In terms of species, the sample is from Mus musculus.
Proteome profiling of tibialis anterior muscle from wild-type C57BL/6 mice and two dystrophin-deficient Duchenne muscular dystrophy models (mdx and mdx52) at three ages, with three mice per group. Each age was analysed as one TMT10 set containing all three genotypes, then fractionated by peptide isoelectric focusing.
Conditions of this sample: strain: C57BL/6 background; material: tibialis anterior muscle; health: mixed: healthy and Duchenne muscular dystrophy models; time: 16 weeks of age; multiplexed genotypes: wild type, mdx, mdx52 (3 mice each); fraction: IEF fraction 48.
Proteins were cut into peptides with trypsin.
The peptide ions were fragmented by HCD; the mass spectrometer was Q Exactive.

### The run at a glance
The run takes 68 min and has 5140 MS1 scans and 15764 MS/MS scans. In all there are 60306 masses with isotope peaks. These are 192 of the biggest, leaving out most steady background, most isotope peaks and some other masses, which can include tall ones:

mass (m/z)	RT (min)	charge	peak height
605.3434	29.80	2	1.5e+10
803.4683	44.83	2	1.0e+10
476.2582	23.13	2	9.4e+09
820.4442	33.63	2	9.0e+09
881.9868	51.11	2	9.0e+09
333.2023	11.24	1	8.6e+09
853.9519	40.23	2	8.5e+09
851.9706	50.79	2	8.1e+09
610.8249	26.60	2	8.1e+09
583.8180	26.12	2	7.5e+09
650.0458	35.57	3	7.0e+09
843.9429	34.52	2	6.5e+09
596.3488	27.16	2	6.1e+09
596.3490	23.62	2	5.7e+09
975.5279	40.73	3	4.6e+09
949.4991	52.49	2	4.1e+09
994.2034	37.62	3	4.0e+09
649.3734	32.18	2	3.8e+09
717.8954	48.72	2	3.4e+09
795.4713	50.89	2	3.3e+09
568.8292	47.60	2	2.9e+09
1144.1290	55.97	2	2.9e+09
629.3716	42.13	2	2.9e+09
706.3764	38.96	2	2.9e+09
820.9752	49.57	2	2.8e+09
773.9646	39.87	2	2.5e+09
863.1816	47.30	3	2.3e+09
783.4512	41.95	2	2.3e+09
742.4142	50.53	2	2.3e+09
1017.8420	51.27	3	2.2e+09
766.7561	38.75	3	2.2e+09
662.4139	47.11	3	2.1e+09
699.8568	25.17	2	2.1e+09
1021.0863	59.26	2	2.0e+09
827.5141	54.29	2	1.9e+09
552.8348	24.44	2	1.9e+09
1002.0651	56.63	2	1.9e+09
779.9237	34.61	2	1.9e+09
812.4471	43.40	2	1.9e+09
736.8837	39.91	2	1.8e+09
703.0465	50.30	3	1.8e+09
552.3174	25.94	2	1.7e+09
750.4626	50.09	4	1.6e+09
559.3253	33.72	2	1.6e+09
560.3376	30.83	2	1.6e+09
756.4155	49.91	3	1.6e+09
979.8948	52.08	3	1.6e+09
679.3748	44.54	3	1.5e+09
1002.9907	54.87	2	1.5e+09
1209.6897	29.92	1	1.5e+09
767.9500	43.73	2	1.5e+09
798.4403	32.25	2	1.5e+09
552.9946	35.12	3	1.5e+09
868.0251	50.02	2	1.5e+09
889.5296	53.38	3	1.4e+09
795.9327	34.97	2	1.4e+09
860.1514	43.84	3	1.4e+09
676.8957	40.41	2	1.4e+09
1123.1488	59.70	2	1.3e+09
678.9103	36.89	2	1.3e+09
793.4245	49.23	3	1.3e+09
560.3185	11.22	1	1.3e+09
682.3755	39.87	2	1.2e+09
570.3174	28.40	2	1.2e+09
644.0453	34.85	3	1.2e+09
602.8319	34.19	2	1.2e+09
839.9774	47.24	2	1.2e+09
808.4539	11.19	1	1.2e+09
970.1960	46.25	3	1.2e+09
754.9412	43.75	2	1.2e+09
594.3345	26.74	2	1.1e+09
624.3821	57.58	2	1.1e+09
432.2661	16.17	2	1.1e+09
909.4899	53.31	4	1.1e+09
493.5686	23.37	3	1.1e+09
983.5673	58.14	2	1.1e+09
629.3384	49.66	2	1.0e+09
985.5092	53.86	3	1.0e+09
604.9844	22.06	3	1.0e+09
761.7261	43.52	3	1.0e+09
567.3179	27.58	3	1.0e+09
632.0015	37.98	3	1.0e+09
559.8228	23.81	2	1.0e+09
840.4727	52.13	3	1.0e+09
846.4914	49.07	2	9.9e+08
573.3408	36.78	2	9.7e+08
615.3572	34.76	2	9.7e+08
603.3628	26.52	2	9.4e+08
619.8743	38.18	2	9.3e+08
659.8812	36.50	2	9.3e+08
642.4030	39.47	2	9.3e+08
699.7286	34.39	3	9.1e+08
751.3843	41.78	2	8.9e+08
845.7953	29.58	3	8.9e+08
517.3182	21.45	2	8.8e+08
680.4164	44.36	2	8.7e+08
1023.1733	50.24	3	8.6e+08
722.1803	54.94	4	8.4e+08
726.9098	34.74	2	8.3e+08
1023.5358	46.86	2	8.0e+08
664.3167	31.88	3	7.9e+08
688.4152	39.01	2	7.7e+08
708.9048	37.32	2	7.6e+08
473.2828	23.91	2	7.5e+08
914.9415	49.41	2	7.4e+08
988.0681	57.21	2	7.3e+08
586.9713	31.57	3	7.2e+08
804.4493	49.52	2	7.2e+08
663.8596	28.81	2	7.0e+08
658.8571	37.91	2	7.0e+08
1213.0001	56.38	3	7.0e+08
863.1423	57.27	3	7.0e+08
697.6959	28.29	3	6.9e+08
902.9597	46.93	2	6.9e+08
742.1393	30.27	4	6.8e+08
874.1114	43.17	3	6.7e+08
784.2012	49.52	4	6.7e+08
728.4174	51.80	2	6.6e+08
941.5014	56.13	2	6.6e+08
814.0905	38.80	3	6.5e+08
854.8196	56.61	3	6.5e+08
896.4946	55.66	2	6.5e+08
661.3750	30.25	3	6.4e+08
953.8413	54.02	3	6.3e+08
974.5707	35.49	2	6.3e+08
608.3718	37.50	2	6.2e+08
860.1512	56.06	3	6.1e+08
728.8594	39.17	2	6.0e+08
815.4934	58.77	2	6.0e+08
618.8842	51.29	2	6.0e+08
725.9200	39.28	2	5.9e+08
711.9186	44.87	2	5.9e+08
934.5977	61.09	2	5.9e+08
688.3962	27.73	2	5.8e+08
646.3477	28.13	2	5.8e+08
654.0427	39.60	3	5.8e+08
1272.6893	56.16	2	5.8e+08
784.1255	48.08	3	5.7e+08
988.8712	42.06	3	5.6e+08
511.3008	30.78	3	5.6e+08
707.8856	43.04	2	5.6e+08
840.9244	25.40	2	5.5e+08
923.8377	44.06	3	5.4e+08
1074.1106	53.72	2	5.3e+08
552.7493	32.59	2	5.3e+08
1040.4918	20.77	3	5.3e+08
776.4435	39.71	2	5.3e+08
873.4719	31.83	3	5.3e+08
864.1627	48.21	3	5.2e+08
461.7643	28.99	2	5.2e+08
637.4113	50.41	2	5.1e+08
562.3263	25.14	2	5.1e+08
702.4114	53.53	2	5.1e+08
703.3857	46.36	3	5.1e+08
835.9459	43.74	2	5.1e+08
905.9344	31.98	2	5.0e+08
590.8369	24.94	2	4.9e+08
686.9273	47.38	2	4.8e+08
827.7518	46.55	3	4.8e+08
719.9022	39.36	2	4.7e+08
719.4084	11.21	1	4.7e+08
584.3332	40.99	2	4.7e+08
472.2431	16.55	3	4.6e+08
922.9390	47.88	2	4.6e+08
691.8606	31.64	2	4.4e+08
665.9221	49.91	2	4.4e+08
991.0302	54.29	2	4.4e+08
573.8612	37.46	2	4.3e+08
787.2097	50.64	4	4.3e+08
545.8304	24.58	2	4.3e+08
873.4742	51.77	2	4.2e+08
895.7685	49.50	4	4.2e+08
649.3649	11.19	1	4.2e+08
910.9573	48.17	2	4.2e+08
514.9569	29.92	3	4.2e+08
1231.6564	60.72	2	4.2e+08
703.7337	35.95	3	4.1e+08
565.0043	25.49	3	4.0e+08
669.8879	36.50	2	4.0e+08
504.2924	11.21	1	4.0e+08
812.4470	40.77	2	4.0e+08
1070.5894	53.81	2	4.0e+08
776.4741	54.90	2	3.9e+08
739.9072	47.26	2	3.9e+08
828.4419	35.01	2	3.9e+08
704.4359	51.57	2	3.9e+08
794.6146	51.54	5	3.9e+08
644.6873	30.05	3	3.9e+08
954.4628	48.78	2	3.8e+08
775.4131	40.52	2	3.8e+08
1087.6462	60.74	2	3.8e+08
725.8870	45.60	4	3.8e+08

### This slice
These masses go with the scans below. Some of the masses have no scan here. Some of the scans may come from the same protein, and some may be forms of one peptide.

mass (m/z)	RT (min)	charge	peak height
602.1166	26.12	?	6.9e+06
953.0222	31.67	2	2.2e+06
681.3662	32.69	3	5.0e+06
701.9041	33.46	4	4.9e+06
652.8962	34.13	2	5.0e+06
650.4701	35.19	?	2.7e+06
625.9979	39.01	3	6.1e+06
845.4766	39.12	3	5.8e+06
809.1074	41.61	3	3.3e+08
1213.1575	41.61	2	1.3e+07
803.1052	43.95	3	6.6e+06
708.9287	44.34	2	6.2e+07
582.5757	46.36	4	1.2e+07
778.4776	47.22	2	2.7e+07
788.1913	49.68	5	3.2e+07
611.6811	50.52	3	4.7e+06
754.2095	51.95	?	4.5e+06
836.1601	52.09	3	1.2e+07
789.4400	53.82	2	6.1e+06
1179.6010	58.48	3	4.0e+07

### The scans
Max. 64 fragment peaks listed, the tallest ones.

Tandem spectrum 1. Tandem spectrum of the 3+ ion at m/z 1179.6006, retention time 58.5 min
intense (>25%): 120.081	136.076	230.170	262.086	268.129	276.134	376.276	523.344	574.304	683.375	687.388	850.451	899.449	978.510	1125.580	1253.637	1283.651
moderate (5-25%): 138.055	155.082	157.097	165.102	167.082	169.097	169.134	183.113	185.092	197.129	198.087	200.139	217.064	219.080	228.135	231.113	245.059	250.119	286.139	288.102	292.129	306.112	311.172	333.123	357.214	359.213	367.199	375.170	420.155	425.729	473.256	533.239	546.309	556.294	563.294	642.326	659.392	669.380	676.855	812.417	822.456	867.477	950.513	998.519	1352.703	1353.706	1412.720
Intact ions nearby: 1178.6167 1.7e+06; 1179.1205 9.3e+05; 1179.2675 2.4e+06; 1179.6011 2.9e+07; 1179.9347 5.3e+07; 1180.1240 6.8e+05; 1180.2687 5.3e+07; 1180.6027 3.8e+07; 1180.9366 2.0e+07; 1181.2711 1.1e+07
Match: [+229.1629]-ENTLYQFQVSAM[+15.9949]NIAGLGAPSTVSEC[+57.0215]FK[+229.1629] (confidence 99%)
Fragment assignments:
| m/z | ion |
|---|---|
| 120.081 | imm F |
| 136.076 | imm Y |
| 157.097 | PS-CO internal |
| 167.082 | PS-H2O internal |
| 169.097 | AP internal |
| 185.092 | PS internal |
| 200.139 | QV-CO internal |
| 219.080 | AM[+15.9949] internal |
| 228.135 | QV internal |
| 230.170 | cleaved tag |
| 262.086 | M[+15.9949]N internal |
| 268.129 | PST-H2O internal |
| 276.134 | QF internal |
| 286.139 | PST internal |
| 288.102 | SAM[+15.9949]-H2O internal |
| 292.129 | YQ internal |
| 306.112 | SAM[+15.9949] internal |
| 333.123 | AM[+15.9949]N internal |
| 359.213 | b1 |
| 375.170 | M[+15.9949]NI internal |
| 376.276 | y1 |
| 420.155 | SAM[+15.9949]N internal |
| 473.256 | b2 |
| 523.344 | y2 |
| 546.309 | a3 |
| 556.294 | b3-H2O |
| 574.304 | b3 |
| 642.326 | y9²⁺ |
| 659.392 | a4 |
| 669.380 | b4-H2O |
| 683.375 | y3 |
| 687.388 | b4 |
| 812.417 | y4 |
| 822.456 | a5 |
| 850.451 | b5 |
| 899.449 | y5 |
| 950.513 | a6 |
| 978.510 | b6 |
| 998.519 | y6 |
| 1125.580 | b7 |
| 1253.637 | b8 |
| 1283.651 | y9 |
| 1352.703 | b9 |
| 1353.706 | b9 isotope |

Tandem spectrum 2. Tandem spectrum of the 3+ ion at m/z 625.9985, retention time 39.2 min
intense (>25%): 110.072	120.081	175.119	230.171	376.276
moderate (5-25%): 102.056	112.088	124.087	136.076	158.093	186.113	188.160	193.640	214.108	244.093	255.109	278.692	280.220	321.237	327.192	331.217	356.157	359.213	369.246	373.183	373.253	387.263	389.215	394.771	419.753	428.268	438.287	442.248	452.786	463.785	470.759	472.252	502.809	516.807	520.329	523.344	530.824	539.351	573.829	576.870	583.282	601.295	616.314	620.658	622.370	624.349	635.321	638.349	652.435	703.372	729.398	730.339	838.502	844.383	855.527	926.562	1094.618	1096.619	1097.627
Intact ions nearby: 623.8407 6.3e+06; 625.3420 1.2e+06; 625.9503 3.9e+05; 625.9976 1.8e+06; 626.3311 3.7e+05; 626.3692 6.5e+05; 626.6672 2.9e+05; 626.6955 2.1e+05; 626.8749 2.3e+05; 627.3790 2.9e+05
Match: [+229.1629]-RIGIFSENEEVTD[-18.0106]R (confidence 90%)
Fragment assignments:
| m/z | ion |
|---|---|
| 102.056 | imm E |
| 112.088 | imm R-NH3 |
| 120.081 | imm F |
| 158.093 | y1-NH3 |
| 175.119 | y1 |
| 193.640 | b1²⁺ |
| 230.171 | cleaved tag |
| 255.109 | y2-NH3 |
| 278.692 | b3²⁺ |
| 356.157 | y3-NH3 |
| 373.183 | y3 |
| 472.252 | y4 |
| 516.807 | b7²⁺ |
| 539.351 | b3-NH3 |
| 573.829 | b8²⁺ |
| 583.282 | y5-H2O |
| 601.295 | y5 |
| 638.349 | b9²⁺ |
| 652.435 | b4-NH3 |
| 730.339 | y6 |
| 844.383 | y7 |

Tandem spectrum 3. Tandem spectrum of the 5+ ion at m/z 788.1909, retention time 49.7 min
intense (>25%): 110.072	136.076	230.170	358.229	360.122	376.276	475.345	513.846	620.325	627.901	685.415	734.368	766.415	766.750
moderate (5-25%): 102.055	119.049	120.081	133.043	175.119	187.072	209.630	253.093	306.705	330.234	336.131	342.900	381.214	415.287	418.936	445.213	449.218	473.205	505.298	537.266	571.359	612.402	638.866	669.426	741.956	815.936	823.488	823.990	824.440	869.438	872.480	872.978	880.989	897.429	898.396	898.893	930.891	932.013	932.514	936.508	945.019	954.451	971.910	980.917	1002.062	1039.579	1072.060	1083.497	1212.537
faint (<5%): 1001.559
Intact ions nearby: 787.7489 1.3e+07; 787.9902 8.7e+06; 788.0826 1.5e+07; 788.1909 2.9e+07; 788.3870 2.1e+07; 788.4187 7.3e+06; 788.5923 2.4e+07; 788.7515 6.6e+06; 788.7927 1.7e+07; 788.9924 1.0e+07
Match: [+229.1629]-QFDNYGEEFTM[+15.9949]HDTIGC[+57.0215]YLDIDK[+229.1629]GHVK[+229.1629] via the M+1 peak (confidence 95%)
Fragment assignments:
| m/z | ion |
|---|---|
| 102.055 | imm E |
| 110.072 | imm H |
| 120.081 | imm F |
| 133.043 | imm C(cam) |
| 136.076 | imm Y |
| 187.072 | GE internal |
| 230.170 | cleaved tag |
| 253.093 | HD internal |
| 306.705 | y3²⁺ |
| 330.234 | a1 |
| 342.900 | y5³⁺ |
| 358.229 | b1 |
| 376.276 | y1 |
| 415.287 | K[+229.1629]G internal |
| 418.936 | y7³⁺ |
| 475.345 | y2 |
| 505.298 | b2 |
| 513.846 | y5²⁺ |
| 571.359 | y6²⁺ |
| 612.402 | y3 |
| 620.325 | b3 |
| 627.901 | y7²⁺ |
| 669.426 | y4 |
| 685.415 | y8²⁺ |
| 734.368 | b4 |
| 741.956 | y9²⁺ |
| 823.488 | y10²⁺ |
| 823.990 | y10²⁺ isotope |
| 869.438 | a5 |
| 897.429 | b5 |
| 932.013 | y12²⁺ |
| 932.514 | y12²⁺ isotope |
| 954.451 | b6 |
| 971.910 | b14-H2O²⁺ |
| 980.917 | b14²⁺ |
| 1083.497 | b7 |
| 1212.537 | b8 |

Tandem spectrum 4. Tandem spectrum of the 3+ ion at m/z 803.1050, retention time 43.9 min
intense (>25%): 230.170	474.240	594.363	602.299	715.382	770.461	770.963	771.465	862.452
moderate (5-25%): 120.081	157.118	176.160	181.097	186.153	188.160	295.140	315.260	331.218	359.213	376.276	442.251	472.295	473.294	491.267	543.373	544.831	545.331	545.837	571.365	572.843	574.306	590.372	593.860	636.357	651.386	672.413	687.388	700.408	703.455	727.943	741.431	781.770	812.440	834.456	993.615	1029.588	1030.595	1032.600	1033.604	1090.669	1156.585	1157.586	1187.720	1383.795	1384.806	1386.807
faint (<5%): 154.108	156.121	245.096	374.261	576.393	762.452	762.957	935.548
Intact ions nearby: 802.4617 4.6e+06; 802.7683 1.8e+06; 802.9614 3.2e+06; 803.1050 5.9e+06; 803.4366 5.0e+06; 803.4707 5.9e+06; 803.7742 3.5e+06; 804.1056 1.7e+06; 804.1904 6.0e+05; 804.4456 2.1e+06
Match: [+229.1629]-EDQIFPM[+15.9949]NPPK[+229.1629]YD[-18.0106]K[+229.1629] (confidence 75%) / [+229.1629]-EDQIFP[+15.9949]MNPPK[+229.1629]YD[-18.0106]K[+229.1629] (confidence 15%)
Localization is not certain.
Fragment assignments for the first candidate:
| m/z | ion |
|---|---|
| 120.081 | imm F |
| 230.170 | cleaved tag |
| 245.096 | PM[+15.9949] internal |
| 331.218 | a1 |
| 359.213 | b1 |
| 376.276 | y1 |
| 473.294 | y2 |
| 474.240 | b2 |
| 545.837 | y5²⁺ |
| 574.306 | a3 |
| 594.363 | y6²⁺ |
| 602.299 | b3 |
| 636.357 | y3 |
| 651.386 | y7²⁺ |
| 687.388 | a4 |
| 715.382 | b4 |
| 781.770 | precursor-CH4SO³⁺ |
| 834.456 | a5 |
| 862.452 | b5 |
| 993.615 | y4 |
| 1090.669 | y5 |
| 1156.585 | b8-CH4SO |
| 1157.586 | b8-CH4SO isotope |
| 1187.720 | y6 |
| 1384.806 | y8-CH4SO |

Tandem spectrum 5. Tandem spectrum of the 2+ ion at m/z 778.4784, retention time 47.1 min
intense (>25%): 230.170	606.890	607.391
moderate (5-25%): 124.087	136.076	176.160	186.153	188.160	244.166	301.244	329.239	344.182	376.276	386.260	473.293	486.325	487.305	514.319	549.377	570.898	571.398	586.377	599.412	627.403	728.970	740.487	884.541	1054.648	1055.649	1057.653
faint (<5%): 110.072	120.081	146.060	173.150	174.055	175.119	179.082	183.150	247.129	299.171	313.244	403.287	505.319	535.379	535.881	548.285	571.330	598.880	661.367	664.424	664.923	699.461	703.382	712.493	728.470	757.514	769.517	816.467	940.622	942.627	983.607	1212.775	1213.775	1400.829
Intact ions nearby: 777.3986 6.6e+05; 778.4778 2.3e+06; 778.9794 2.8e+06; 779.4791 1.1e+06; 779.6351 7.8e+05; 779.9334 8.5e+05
Match: [+229.1629]-VGQLLK[+100.0160]DPK[+229.1629] (confidence 85%)
Fragment assignments:
| m/z | ion |
|---|---|
| 230.170 | cleaved tag |
| 301.244 | a1 |
| 329.239 | b1 |
| 376.276 | y1 |
| 386.260 | b2 |
| 486.325 | a3 |
| 514.319 | b3 |
| 571.330 | y3-NH3 |
| 599.412 | a4 |
| 627.403 | b4 |
| 712.493 | a5 |
| 740.487 | b5 |
| 816.467 | y4 |

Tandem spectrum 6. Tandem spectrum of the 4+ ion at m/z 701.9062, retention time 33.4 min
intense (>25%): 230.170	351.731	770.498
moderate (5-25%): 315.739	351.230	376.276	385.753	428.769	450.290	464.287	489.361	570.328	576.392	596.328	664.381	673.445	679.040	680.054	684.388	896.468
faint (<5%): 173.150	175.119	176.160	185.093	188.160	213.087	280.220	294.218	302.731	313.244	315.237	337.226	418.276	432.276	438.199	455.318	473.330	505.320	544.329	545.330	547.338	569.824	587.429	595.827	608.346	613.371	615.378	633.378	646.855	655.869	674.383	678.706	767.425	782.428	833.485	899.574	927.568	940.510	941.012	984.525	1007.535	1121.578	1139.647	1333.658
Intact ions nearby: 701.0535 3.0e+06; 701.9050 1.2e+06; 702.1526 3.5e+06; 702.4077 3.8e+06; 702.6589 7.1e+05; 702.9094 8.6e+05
Match: [+229.1629]-K[+229.1629]DPGAPDPK[+229.1629]N[+0.9840]NPDPPSLK[+229.1629] (confidence 55%) / [+229.1629]-K[+229.1629]DPGAPDPK[+229.1629]NN[+0.9840]PDPPSLK[+229.1629] (confidence 35%)
Localization is not certain.
Fragment assignments for the first candidate:
| m/z | ion |
|---|---|
| 185.093 | PS internal |
| 213.087 | DP internal |
| 230.170 | cleaved tag |
| 294.218 | b1²⁺ |
| 337.226 | y4²⁺ |
| 351.731 | b2²⁺ |
| 376.276 | y1 |
| 385.753 | y5²⁺ |
| 428.769 | b4²⁺ |
| 438.199 | PGAPD internal |
| 455.318 | PK[+229.1629] internal |
| 464.287 | b5²⁺ |
| 489.361 | y2 |
| 570.328 | b7²⁺ |
| 576.392 | y3 |
| 587.429 | b1 |
| 608.346 | b11³⁺ |
| 673.445 | y4 |
| 679.040 | b13³⁺ |
| 684.388 | PK[+229.1629]N[+0.9840]N internal |
| 770.498 | y5 |
| 782.428 | PDPK[+229.1629]N[+0.9840] internal |
| 833.485 | y11²⁺ |
| 896.468 | PDPK[+229.1629]N[+0.9840]N internal |
| 899.574 | a5 |
| 927.568 | b5 |
| 1139.647 | b7 |

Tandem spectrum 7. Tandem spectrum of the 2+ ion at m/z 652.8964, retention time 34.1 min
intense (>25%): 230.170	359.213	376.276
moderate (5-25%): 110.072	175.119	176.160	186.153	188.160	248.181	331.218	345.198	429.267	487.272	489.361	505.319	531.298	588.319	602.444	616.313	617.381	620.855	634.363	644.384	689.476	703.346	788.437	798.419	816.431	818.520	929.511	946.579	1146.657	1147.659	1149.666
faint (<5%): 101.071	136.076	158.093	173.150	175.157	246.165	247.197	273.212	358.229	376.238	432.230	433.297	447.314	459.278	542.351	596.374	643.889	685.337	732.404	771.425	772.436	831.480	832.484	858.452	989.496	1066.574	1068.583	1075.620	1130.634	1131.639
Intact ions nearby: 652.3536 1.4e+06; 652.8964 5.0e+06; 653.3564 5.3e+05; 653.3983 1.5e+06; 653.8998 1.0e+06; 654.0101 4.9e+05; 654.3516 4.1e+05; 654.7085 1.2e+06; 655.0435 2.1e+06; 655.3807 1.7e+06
Match: [+229.1629]-EQESLIK[+229.1629] (confidence 85%) / [+229.1629]-EQESILK[+229.1629] (confidence 15%)
The I/L forms fit the peaks equally well.
Fragment assignments for the first candidate:
| m/z | ion |
|---|---|
| 101.071 | imm Q |
| 230.170 | cleaved tag |
| 331.218 | a1 |
| 359.213 | b1 |
| 376.276 | y1 |
| 459.278 | a2 |
| 487.272 | b2 |
| 489.361 | y2 |
| 588.319 | a3 |
| 602.444 | y3 |
| 616.313 | b3 |
| 643.889 | precursor-H2O²⁺ |
| 644.384 | precursor-NH3²⁺ |
| 685.337 | b4-H2O |
| 689.476 | y4 |
| 703.346 | b4 |
| 788.437 | a5 |
| 798.419 | b5-H2O |
| 816.431 | b5 |
| 818.520 | y5 |
| 929.511 | b6 |
| 946.579 | y6 |

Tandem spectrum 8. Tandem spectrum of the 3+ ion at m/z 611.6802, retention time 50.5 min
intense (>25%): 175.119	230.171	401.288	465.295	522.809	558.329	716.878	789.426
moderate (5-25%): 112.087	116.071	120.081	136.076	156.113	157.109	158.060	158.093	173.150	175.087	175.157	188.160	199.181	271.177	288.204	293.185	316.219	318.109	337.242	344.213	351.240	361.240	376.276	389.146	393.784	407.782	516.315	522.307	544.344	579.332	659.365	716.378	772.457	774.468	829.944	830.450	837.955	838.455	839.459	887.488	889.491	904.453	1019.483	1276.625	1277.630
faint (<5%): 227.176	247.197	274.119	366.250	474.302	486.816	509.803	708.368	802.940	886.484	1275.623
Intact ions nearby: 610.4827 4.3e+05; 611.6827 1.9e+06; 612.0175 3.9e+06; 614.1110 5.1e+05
Match: [+229.1629]-NK[+229.1629]LDDAW[+15.9949]DLLR (confidence 90%)
Fragment assignments:
| m/z | ion |
|---|---|
| 112.087 | imm R-NH3 |
| 157.109 | y1-H2O |
| 158.093 | y1-NH3 |
| 175.119 | y1 |
| 199.181 | LL-CO internal |
| 227.176 | LL internal |
| 230.171 | cleaved tag |
| 271.177 | y2-NH3 |
| 274.119 | AW[+15.9949] internal |
| 288.204 | y2 |
| 316.219 | a1 |
| 318.109 | W[+15.9949]D internal |
| 344.213 | b1 |
| 351.240 | b2²⁺ |
| 389.146 | DAW[+15.9949] internal |
| 401.288 | y3 |
| 407.782 | b3²⁺ |
| 465.295 | b4²⁺ |
| 516.315 | y4 |
| 522.809 | b5²⁺ |
| 558.329 | b6²⁺ |
| 659.365 | b7²⁺ |
| 708.368 | b8-NH3²⁺ |
| 716.878 | b8²⁺ |
| 789.426 | y6 |
| 904.453 | y7 |
| 1019.483 | y8 |

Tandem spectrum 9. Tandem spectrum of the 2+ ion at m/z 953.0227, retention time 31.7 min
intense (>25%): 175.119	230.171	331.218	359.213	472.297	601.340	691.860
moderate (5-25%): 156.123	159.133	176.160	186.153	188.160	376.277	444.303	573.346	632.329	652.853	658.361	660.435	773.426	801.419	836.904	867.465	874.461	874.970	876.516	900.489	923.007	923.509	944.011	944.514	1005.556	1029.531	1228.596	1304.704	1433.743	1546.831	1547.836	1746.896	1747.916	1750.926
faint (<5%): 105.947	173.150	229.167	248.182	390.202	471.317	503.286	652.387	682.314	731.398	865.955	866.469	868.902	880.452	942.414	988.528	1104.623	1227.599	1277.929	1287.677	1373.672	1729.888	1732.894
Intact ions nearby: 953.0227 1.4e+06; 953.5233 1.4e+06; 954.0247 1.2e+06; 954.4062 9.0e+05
Match: [+229.1629]-ELEGE[+14.0157]VESEQK[+229.1629]R (confidence 90%)
Fragment assignments:
| m/z | ion |
|---|---|
| 175.119 | y1 |
| 230.171 | cleaved tag |
| 331.218 | a1 |
| 359.213 | b1 |
| 444.303 | a2 |
| 472.297 | b2 |
| 573.346 | a3 |
| 601.340 | b3 |
| 652.853 | y9²⁺ |
| 658.361 | b4 |
| 660.435 | y3 |
| 773.426 | a5 |
| 801.419 | b5 |
| 876.516 | y5 |
| 900.489 | b6 |
| 944.011 | precursor-H2O²⁺ |
| 944.514 | precursor-NH3²⁺ |
| 988.528 | y6-NH3 |
| 1005.556 | y6 |
| 1029.531 | b7 |
| 1104.623 | y7 |
| 1227.599 | b9-H2O |
| 1287.677 | y9-NH3 |
| 1304.704 | y9 |
| 1373.672 | b10 |
| 1433.743 | y10 |
| 1546.831 | y11 |

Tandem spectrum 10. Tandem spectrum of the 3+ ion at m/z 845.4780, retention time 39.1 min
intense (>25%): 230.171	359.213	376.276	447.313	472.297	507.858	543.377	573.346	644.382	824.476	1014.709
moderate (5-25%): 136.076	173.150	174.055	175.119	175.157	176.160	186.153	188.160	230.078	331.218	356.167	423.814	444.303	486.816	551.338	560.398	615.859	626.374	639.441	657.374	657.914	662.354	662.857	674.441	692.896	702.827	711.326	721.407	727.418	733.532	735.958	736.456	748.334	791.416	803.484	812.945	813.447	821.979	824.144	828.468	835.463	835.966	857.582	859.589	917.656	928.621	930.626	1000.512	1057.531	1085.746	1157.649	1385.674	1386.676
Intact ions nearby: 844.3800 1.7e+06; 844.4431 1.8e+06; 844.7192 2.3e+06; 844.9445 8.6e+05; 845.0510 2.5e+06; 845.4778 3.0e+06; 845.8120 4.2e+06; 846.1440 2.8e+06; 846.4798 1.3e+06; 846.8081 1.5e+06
Match: [+229.1629]-EITAM[+15.9949]TGDGVNDAPALK[+229.1629]K[+229.1629] (confidence 99%)
Fragment assignments:
| m/z | ion |
|---|---|
| 230.078 | ND internal |
| 230.171 | cleaved tag |
| 331.218 | a1 |
| 359.213 | b1 |
| 376.276 | y1 |
| 423.814 | y3²⁺ |
| 444.303 | a2 |
| 472.297 | b2 |
| 507.858 | y5²⁺ |
| 543.377 | y6²⁺ |
| 573.346 | b3 |
| 626.374 | b4-H2O |
| 639.441 | PALK[+229.1629] internal |
| 644.382 | b4 |
| 657.914 | y8²⁺ |
| 727.418 | b5-CH4SO |
| 733.532 | y2 |
| 735.958 | y10²⁺ |
| 736.456 | y10²⁺ isotope |
| 791.416 | b5 |
| 821.979 | y12²⁺ |
| 824.144 | precursor-CH4SO³⁺ |
| 824.476 | precursor-CH4SO³⁺ isotope |
| 828.468 | b6-CH4SO |
| 917.656 | y4 |
| 1000.512 | b8-CH4SO |
| 1014.709 | y5 |
| 1057.531 | b9-CH4SO |
| 1085.746 | y6 |
| 1385.674 | b12-CH4SO |
| 1386.676 | b12-CH4SO isotope |

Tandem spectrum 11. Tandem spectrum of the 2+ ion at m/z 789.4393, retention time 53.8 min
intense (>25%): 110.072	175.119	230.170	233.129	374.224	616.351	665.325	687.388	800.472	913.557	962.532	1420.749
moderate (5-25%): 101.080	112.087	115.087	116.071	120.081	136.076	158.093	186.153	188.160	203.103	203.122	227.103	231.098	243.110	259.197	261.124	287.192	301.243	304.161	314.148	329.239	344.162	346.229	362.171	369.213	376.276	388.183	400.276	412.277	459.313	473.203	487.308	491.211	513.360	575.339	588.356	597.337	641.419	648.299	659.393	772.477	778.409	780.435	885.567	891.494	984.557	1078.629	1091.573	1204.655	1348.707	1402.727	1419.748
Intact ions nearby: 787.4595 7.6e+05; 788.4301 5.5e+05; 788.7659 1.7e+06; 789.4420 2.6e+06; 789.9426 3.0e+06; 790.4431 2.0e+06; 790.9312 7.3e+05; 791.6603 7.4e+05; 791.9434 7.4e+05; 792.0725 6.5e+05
Match: [+229.1629]-GSLEALLPYTER (confidence 99%)
Fragment assignments:
| m/z | ion |
|---|---|
| 112.087 | imm R-NH3 |
| 136.076 | imm Y |
| 158.093 | y1-NH3 |
| 175.119 | y1 |
| 203.103 | TE-CO internal |
| 230.170 | cleaved tag |
| 231.098 | TE internal |
| 233.129 | PY-CO internal |
| 259.197 | a1 |
| 261.124 | PY internal |
| 287.192 | b1 |
| 304.161 | y2 |
| 344.162 | PYT-H2O internal |
| 346.229 | a2 |
| 362.171 | PYT internal |
| 374.224 | b2 |
| 388.183 | y3-NH3 |
| 459.313 | a3 |
| 487.308 | b3 |
| 491.211 | PYTE internal |
| 588.356 | a4 |
| 616.351 | b4 |
| 648.299 | y5-NH3 |
| 659.393 | a5 |
| 665.325 | y5 |
| 687.388 | b5 |
| 772.477 | a6 |
| 778.409 | y6 |
| 780.435 | precursor-H2O²⁺ |
| 800.472 | b6 |
| 885.567 | a7 |
| 891.494 | y7 |
| 913.557 | b7 |
| 962.532 | y8 |
| 1091.573 | y9 |
| 1204.655 | y10 |

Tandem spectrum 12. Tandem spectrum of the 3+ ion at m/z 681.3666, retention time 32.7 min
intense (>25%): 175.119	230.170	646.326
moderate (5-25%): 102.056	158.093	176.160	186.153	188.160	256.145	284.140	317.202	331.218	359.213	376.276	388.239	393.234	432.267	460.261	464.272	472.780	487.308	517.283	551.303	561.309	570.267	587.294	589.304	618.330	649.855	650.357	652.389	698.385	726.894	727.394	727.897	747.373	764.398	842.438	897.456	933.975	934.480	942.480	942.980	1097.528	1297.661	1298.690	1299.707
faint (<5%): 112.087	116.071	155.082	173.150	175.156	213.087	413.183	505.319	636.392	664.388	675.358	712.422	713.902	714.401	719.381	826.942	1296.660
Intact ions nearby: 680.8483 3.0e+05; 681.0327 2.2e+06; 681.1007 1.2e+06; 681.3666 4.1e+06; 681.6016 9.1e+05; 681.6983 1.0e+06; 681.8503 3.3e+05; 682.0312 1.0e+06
Match: [+229.1629]-ETEGPPGAEK[+229.1629]PWER via the M+1 peak (confidence 99%)
Fragment assignments:
| m/z | ion |
|---|---|
| 102.056 | imm E |
| 112.087 | imm R-NH3 |
| 155.082 | GP internal |
| 158.093 | y1-NH3 |
| 175.119 | y1 |
| 230.170 | cleaved tag |
| 256.145 | PW-CO internal |
| 284.140 | PW internal |
| 331.218 | a1 |
| 359.213 | b1 |
| 413.183 | PWE internal |
| 432.267 | a2 |
| 460.261 | b2 |
| 464.272 | y5-NH3²⁺ |
| 472.780 | y5²⁺ |
| 487.308 | EK[+229.1629] internal |
| 561.309 | a3 |
| 570.267 | y4-NH3 |
| 587.294 | y4 |
| 589.304 | b3 |
| 618.330 | a4 |
| 646.326 | b4 |
| 649.855 | y9²⁺ |
| 650.357 | y9²⁺ isotope |
| 675.358 | precursor-NH3³⁺ |
| 698.385 | y10²⁺ |
| 712.422 | PGAEK[+229.1629] internal |
| 719.381 | b10-NH3²⁺ |
| 726.894 | y11²⁺ |
| 727.394 | y11²⁺ isotope |
| 727.897 | b10²⁺ |
| 897.456 | b7 |
| 1097.528 | b9 |

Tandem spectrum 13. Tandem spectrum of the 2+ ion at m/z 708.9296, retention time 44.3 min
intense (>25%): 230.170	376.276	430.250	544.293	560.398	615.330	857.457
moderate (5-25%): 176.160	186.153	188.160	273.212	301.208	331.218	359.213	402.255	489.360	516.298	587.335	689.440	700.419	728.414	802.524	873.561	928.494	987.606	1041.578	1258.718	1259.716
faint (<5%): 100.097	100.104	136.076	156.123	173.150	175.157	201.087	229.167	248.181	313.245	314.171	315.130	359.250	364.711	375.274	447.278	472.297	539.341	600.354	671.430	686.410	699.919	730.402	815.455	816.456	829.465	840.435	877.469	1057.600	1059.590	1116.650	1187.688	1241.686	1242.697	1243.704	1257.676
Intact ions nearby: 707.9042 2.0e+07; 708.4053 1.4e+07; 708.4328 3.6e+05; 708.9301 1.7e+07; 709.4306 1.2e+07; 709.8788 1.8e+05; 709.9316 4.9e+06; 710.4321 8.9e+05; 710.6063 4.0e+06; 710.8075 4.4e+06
Match: [+229.1629]-AENAIEALK[+229.1629] (confidence 99%)
Fragment assignments:
| m/z | ion |
|---|---|
| 201.087 | EA internal |
| 230.170 | cleaved tag |
| 273.212 | a1 |
| 301.208 | b1 |
| 314.171 | AIE internal |
| 315.130 | ENA internal |
| 359.250 | y1-NH3 |
| 376.276 | y1 |
| 402.255 | a2 |
| 430.250 | b2 |
| 489.360 | y2 |
| 516.298 | a3 |
| 544.293 | b3 |
| 560.398 | y3 |
| 587.335 | a4 |
| 615.330 | b4 |
| 671.430 | y4-H2O |
| 689.440 | y4 |
| 699.919 | precursor-H2O²⁺ |
| 700.419 | precursor-NH3²⁺ |
| 728.414 | b5 |
| 802.524 | y5 |
| 829.465 | a6 |
| 840.435 | b6-NH3 |
| 857.457 | b6 |
| 873.561 | y6 |
| 928.494 | b7 |
| 987.606 | y7 |
| 1041.578 | b8 |
| 1116.650 | y8 |

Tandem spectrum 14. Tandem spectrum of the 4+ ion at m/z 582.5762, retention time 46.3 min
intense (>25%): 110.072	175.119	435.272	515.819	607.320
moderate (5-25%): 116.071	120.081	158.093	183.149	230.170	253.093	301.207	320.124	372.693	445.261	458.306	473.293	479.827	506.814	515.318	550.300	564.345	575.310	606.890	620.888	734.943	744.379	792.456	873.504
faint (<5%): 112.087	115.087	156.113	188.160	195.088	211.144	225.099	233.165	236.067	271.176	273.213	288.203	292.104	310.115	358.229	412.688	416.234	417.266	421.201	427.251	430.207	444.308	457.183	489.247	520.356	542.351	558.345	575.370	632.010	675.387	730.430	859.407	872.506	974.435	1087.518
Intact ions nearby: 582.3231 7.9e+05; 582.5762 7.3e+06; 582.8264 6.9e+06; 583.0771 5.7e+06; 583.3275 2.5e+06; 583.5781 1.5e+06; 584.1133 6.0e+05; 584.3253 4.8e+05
Match: [+229.1629]-AGSLK[+229.1629]DPLLDDHGDFIR (confidence 99%)
Fragment assignments:
| m/z | ion |
|---|---|
| 110.072 | imm H |
| 112.087 | imm R-NH3 |
| 120.081 | imm F |
| 158.093 | y1-NH3 |
| 175.119 | y1 |
| 183.149 | PL-CO internal |
| 195.088 | HG internal |
| 211.144 | PL internal |
| 225.099 | DH-CO internal |
| 230.170 | cleaved tag |
| 253.093 | DH internal |
| 271.176 | y2-NH3 |
| 273.213 | a1 |
| 288.203 | y2 |
| 301.207 | b1 |
| 310.115 | DHG internal |
| 320.124 | GDF internal |
| 358.229 | b2 |
| 372.693 | y6²⁺ |
| 417.266 | a3 |
| 421.201 | y7-H2O²⁺ |
| 427.251 | b3-H2O |
| 430.207 | y7²⁺ |
| 435.272 | y3 |
| 445.261 | b3 |
| 457.183 | HGDF internal |
| 458.306 | b5²⁺ |
| 473.293 | K[+229.1629]D internal |
| 506.814 | b6-H2O²⁺ |
| 515.819 | b6²⁺ |
| 550.300 | y4 |
| 558.345 | b4 |
| 564.345 | b7²⁺ |
| 607.320 | y5 |
| 620.888 | b8²⁺ |
| 734.943 | b10²⁺ |
| 744.379 | y6 |
| 792.456 | b11²⁺ |
| 859.407 | y7 |
| 974.435 | y8 |
| 1087.518 | y9 |

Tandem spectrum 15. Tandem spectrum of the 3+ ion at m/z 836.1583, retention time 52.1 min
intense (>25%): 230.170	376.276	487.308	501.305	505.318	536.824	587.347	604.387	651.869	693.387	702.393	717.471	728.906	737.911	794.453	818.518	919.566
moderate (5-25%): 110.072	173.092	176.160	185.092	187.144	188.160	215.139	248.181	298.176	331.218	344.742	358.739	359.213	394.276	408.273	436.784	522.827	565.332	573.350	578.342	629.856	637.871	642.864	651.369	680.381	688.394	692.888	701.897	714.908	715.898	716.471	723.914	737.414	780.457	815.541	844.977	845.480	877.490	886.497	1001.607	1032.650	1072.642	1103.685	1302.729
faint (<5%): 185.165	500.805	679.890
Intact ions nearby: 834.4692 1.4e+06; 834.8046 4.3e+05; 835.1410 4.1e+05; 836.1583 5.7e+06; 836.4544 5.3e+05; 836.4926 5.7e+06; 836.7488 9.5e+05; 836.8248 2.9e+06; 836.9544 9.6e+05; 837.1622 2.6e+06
Match: [+229.1629]-EK[+229.1629]VGEATETALTTLVEK[+229.1629] (confidence 99%)
Fragment assignments:
| m/z | ion |
|---|---|
| 173.092 | AT internal |
| 187.144 | LT-CO internal |
| 215.139 | LT internal |
| 230.170 | cleaved tag |
| 331.218 | a1 |
| 358.739 | b2²⁺ |
| 359.213 | b1 |
| 376.276 | y1 |
| 408.273 | b3²⁺ |
| 436.784 | b4²⁺ |
| 487.308 | y2-H2O |
| 501.305 | b5²⁺ |
| 505.318 | y2 |
| 536.824 | b6²⁺ |
| 578.342 | b7-H2O²⁺ |
| 587.347 | b7²⁺ |
| 604.387 | y3 |
| 642.864 | b8-H2O²⁺ |
| 651.869 | b8²⁺ |
| 693.387 | b9-H2O²⁺ |
| 702.393 | b9²⁺ |
| 716.471 | b2 |
| 717.471 | y4 |
| 728.906 | b10-H2O²⁺ |
| 737.911 | b10²⁺ |
| 794.453 | b11²⁺ |
| 815.541 | b3 |
| 818.518 | y5 |
| 844.977 | b12²⁺ |
| 845.480 | b12²⁺ isotope |
| 886.497 | b13-H2O²⁺ |
| 919.566 | y6 |
| 1001.607 | b5 |
| 1032.650 | y7 |
| 1072.642 | b6 |
| 1103.685 | y8 |
| 1302.729 | b8 |

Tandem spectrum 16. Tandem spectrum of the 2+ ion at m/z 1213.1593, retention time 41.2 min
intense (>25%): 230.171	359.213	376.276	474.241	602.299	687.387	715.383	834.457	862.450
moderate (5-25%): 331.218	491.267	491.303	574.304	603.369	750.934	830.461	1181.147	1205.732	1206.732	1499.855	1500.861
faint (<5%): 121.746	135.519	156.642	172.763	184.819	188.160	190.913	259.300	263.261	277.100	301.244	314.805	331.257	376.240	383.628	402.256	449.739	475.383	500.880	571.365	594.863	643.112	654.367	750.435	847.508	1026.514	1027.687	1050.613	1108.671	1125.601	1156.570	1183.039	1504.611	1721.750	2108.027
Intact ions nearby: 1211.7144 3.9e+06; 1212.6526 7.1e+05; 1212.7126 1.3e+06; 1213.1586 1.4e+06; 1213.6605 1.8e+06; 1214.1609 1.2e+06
Match: [+229.1629]-EDQIFPM[+15.9949]NPPK[+229.1629]YDK[+229.1629] (confidence 99%)
Fragment assignments:
| m/z | ion |
|---|---|
| 230.171 | cleaved tag |
| 331.218 | a1 |
| 359.213 | b1 |
| 376.276 | y1 |
| 474.241 | b2 |
| 491.303 | y2 |
| 574.304 | a3 |
| 602.299 | b3 |
| 654.367 | y3 |
| 687.387 | a4 |
| 715.383 | b4 |
| 830.461 | PPK[+229.1629]YD internal |
| 834.457 | a5 |
| 862.450 | b5 |
| 1108.671 | y5 |
| 1205.732 | y6 |
| 1206.732 | y6 isotope |
| 1499.855 | y9-CH4SO |
| 1500.861 | y9-CH4SO isotope |

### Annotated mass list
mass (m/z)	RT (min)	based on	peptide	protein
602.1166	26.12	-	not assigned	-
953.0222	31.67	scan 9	[+229.1629]-ELEGE[+14.0157]VESEQK[+229.1629]R	Myh2
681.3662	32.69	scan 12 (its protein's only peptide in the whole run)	[+229.1629]-ETEGPPGAEK[+229.1629]PWER via the M+1 peak	Uncharacterized protein C4orf54 homolog (E0CYV9) (rests on one peptide)
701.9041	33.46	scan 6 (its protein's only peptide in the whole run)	[+229.1629]-K[+229.1629]DPGAPDPK[+229.1629]N[+0.9840]NPDPPSLK[+229.1629] (site uncertain)	Mylk2 (rests on one peptide)
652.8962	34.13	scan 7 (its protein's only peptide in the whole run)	[+229.1629]-EQESLIK[+229.1629]	Vps13d (rests on one peptide)
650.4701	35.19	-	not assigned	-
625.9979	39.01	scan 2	[+229.1629]-RIGIFSENEEVTD[-18.0106]R	Atp2a1
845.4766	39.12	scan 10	[+229.1629]-EITAM[+15.9949]TGDGVNDAPALK[+229.1629]K[+229.1629]	Atp2a1 (or a close relative)
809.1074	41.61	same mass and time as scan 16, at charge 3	[+229.1629]-EDQIFPM[+15.9949]NPPK[+229.1629]YDK[+229.1629]	Myh2
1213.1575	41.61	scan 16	[+229.1629]-EDQIFPM[+15.9949]NPPK[+229.1629]YDK[+229.1629]	Myh2
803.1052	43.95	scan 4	[+229.1629]-EDQIFPM[+15.9949]NPPK[+229.1629]YD[-18.0106]K[+229.1629] (site uncertain)	Myh2
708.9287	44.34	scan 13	[+229.1629]-AENAIEALK[+229.1629]	Atp2a1 (or a close relative)
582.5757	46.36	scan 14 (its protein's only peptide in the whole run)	[+229.1629]-AGSLK[+229.1629]DPLLDDHGDFIR	Myo6 (rests on one peptide)
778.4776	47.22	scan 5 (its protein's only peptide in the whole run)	[+229.1629]-VGQLLK[+100.0160]DPK[+229.1629]	Atp5po (rests on one peptide)
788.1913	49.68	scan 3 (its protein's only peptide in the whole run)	[+229.1629]-QFDNYGEEFTM[+15.9949]HDTIGC[+57.0215]YLDIDK[+229.1629]GHVK[+229.1629] via the M+1 peak	Ddx1 (rests on one peptide)
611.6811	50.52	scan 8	[+229.1629]-NK[+229.1629]LDDAW[+15.9949]DLLR	Lama2
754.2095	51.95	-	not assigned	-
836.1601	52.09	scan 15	[+229.1629]-EK[+229.1629]VGEATETALTTLVEK[+229.1629]	Atp2a1
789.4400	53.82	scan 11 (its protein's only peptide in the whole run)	[+229.1629]-GSLEALLPYTER	Tbl3 (rests on one peptide)
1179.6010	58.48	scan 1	[+229.1629]-ENTLYQFQVSAM[+15.9949]NIAGLGAPSTVSEC[+57.0215]FK[+229.1629]	Myom1

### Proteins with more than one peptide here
- Scans 2, 10, 13 and 15: 4 peptides of Sarcoplasmic/endoplasmic reticulum calcium ATPase 1 (Atp2a1, Q8R429). These scans cover residues 112-120, 435-451, 638-651 and 696-713 of its 994 residues. 2 of the peptides could also come from a close relative.
- Scans 4, 9 and 16: 2 peptides of Myosin-2 (Myh2, G3UW82). These scans cover residues 74-87 and 1828-1839 of its 1942 residues.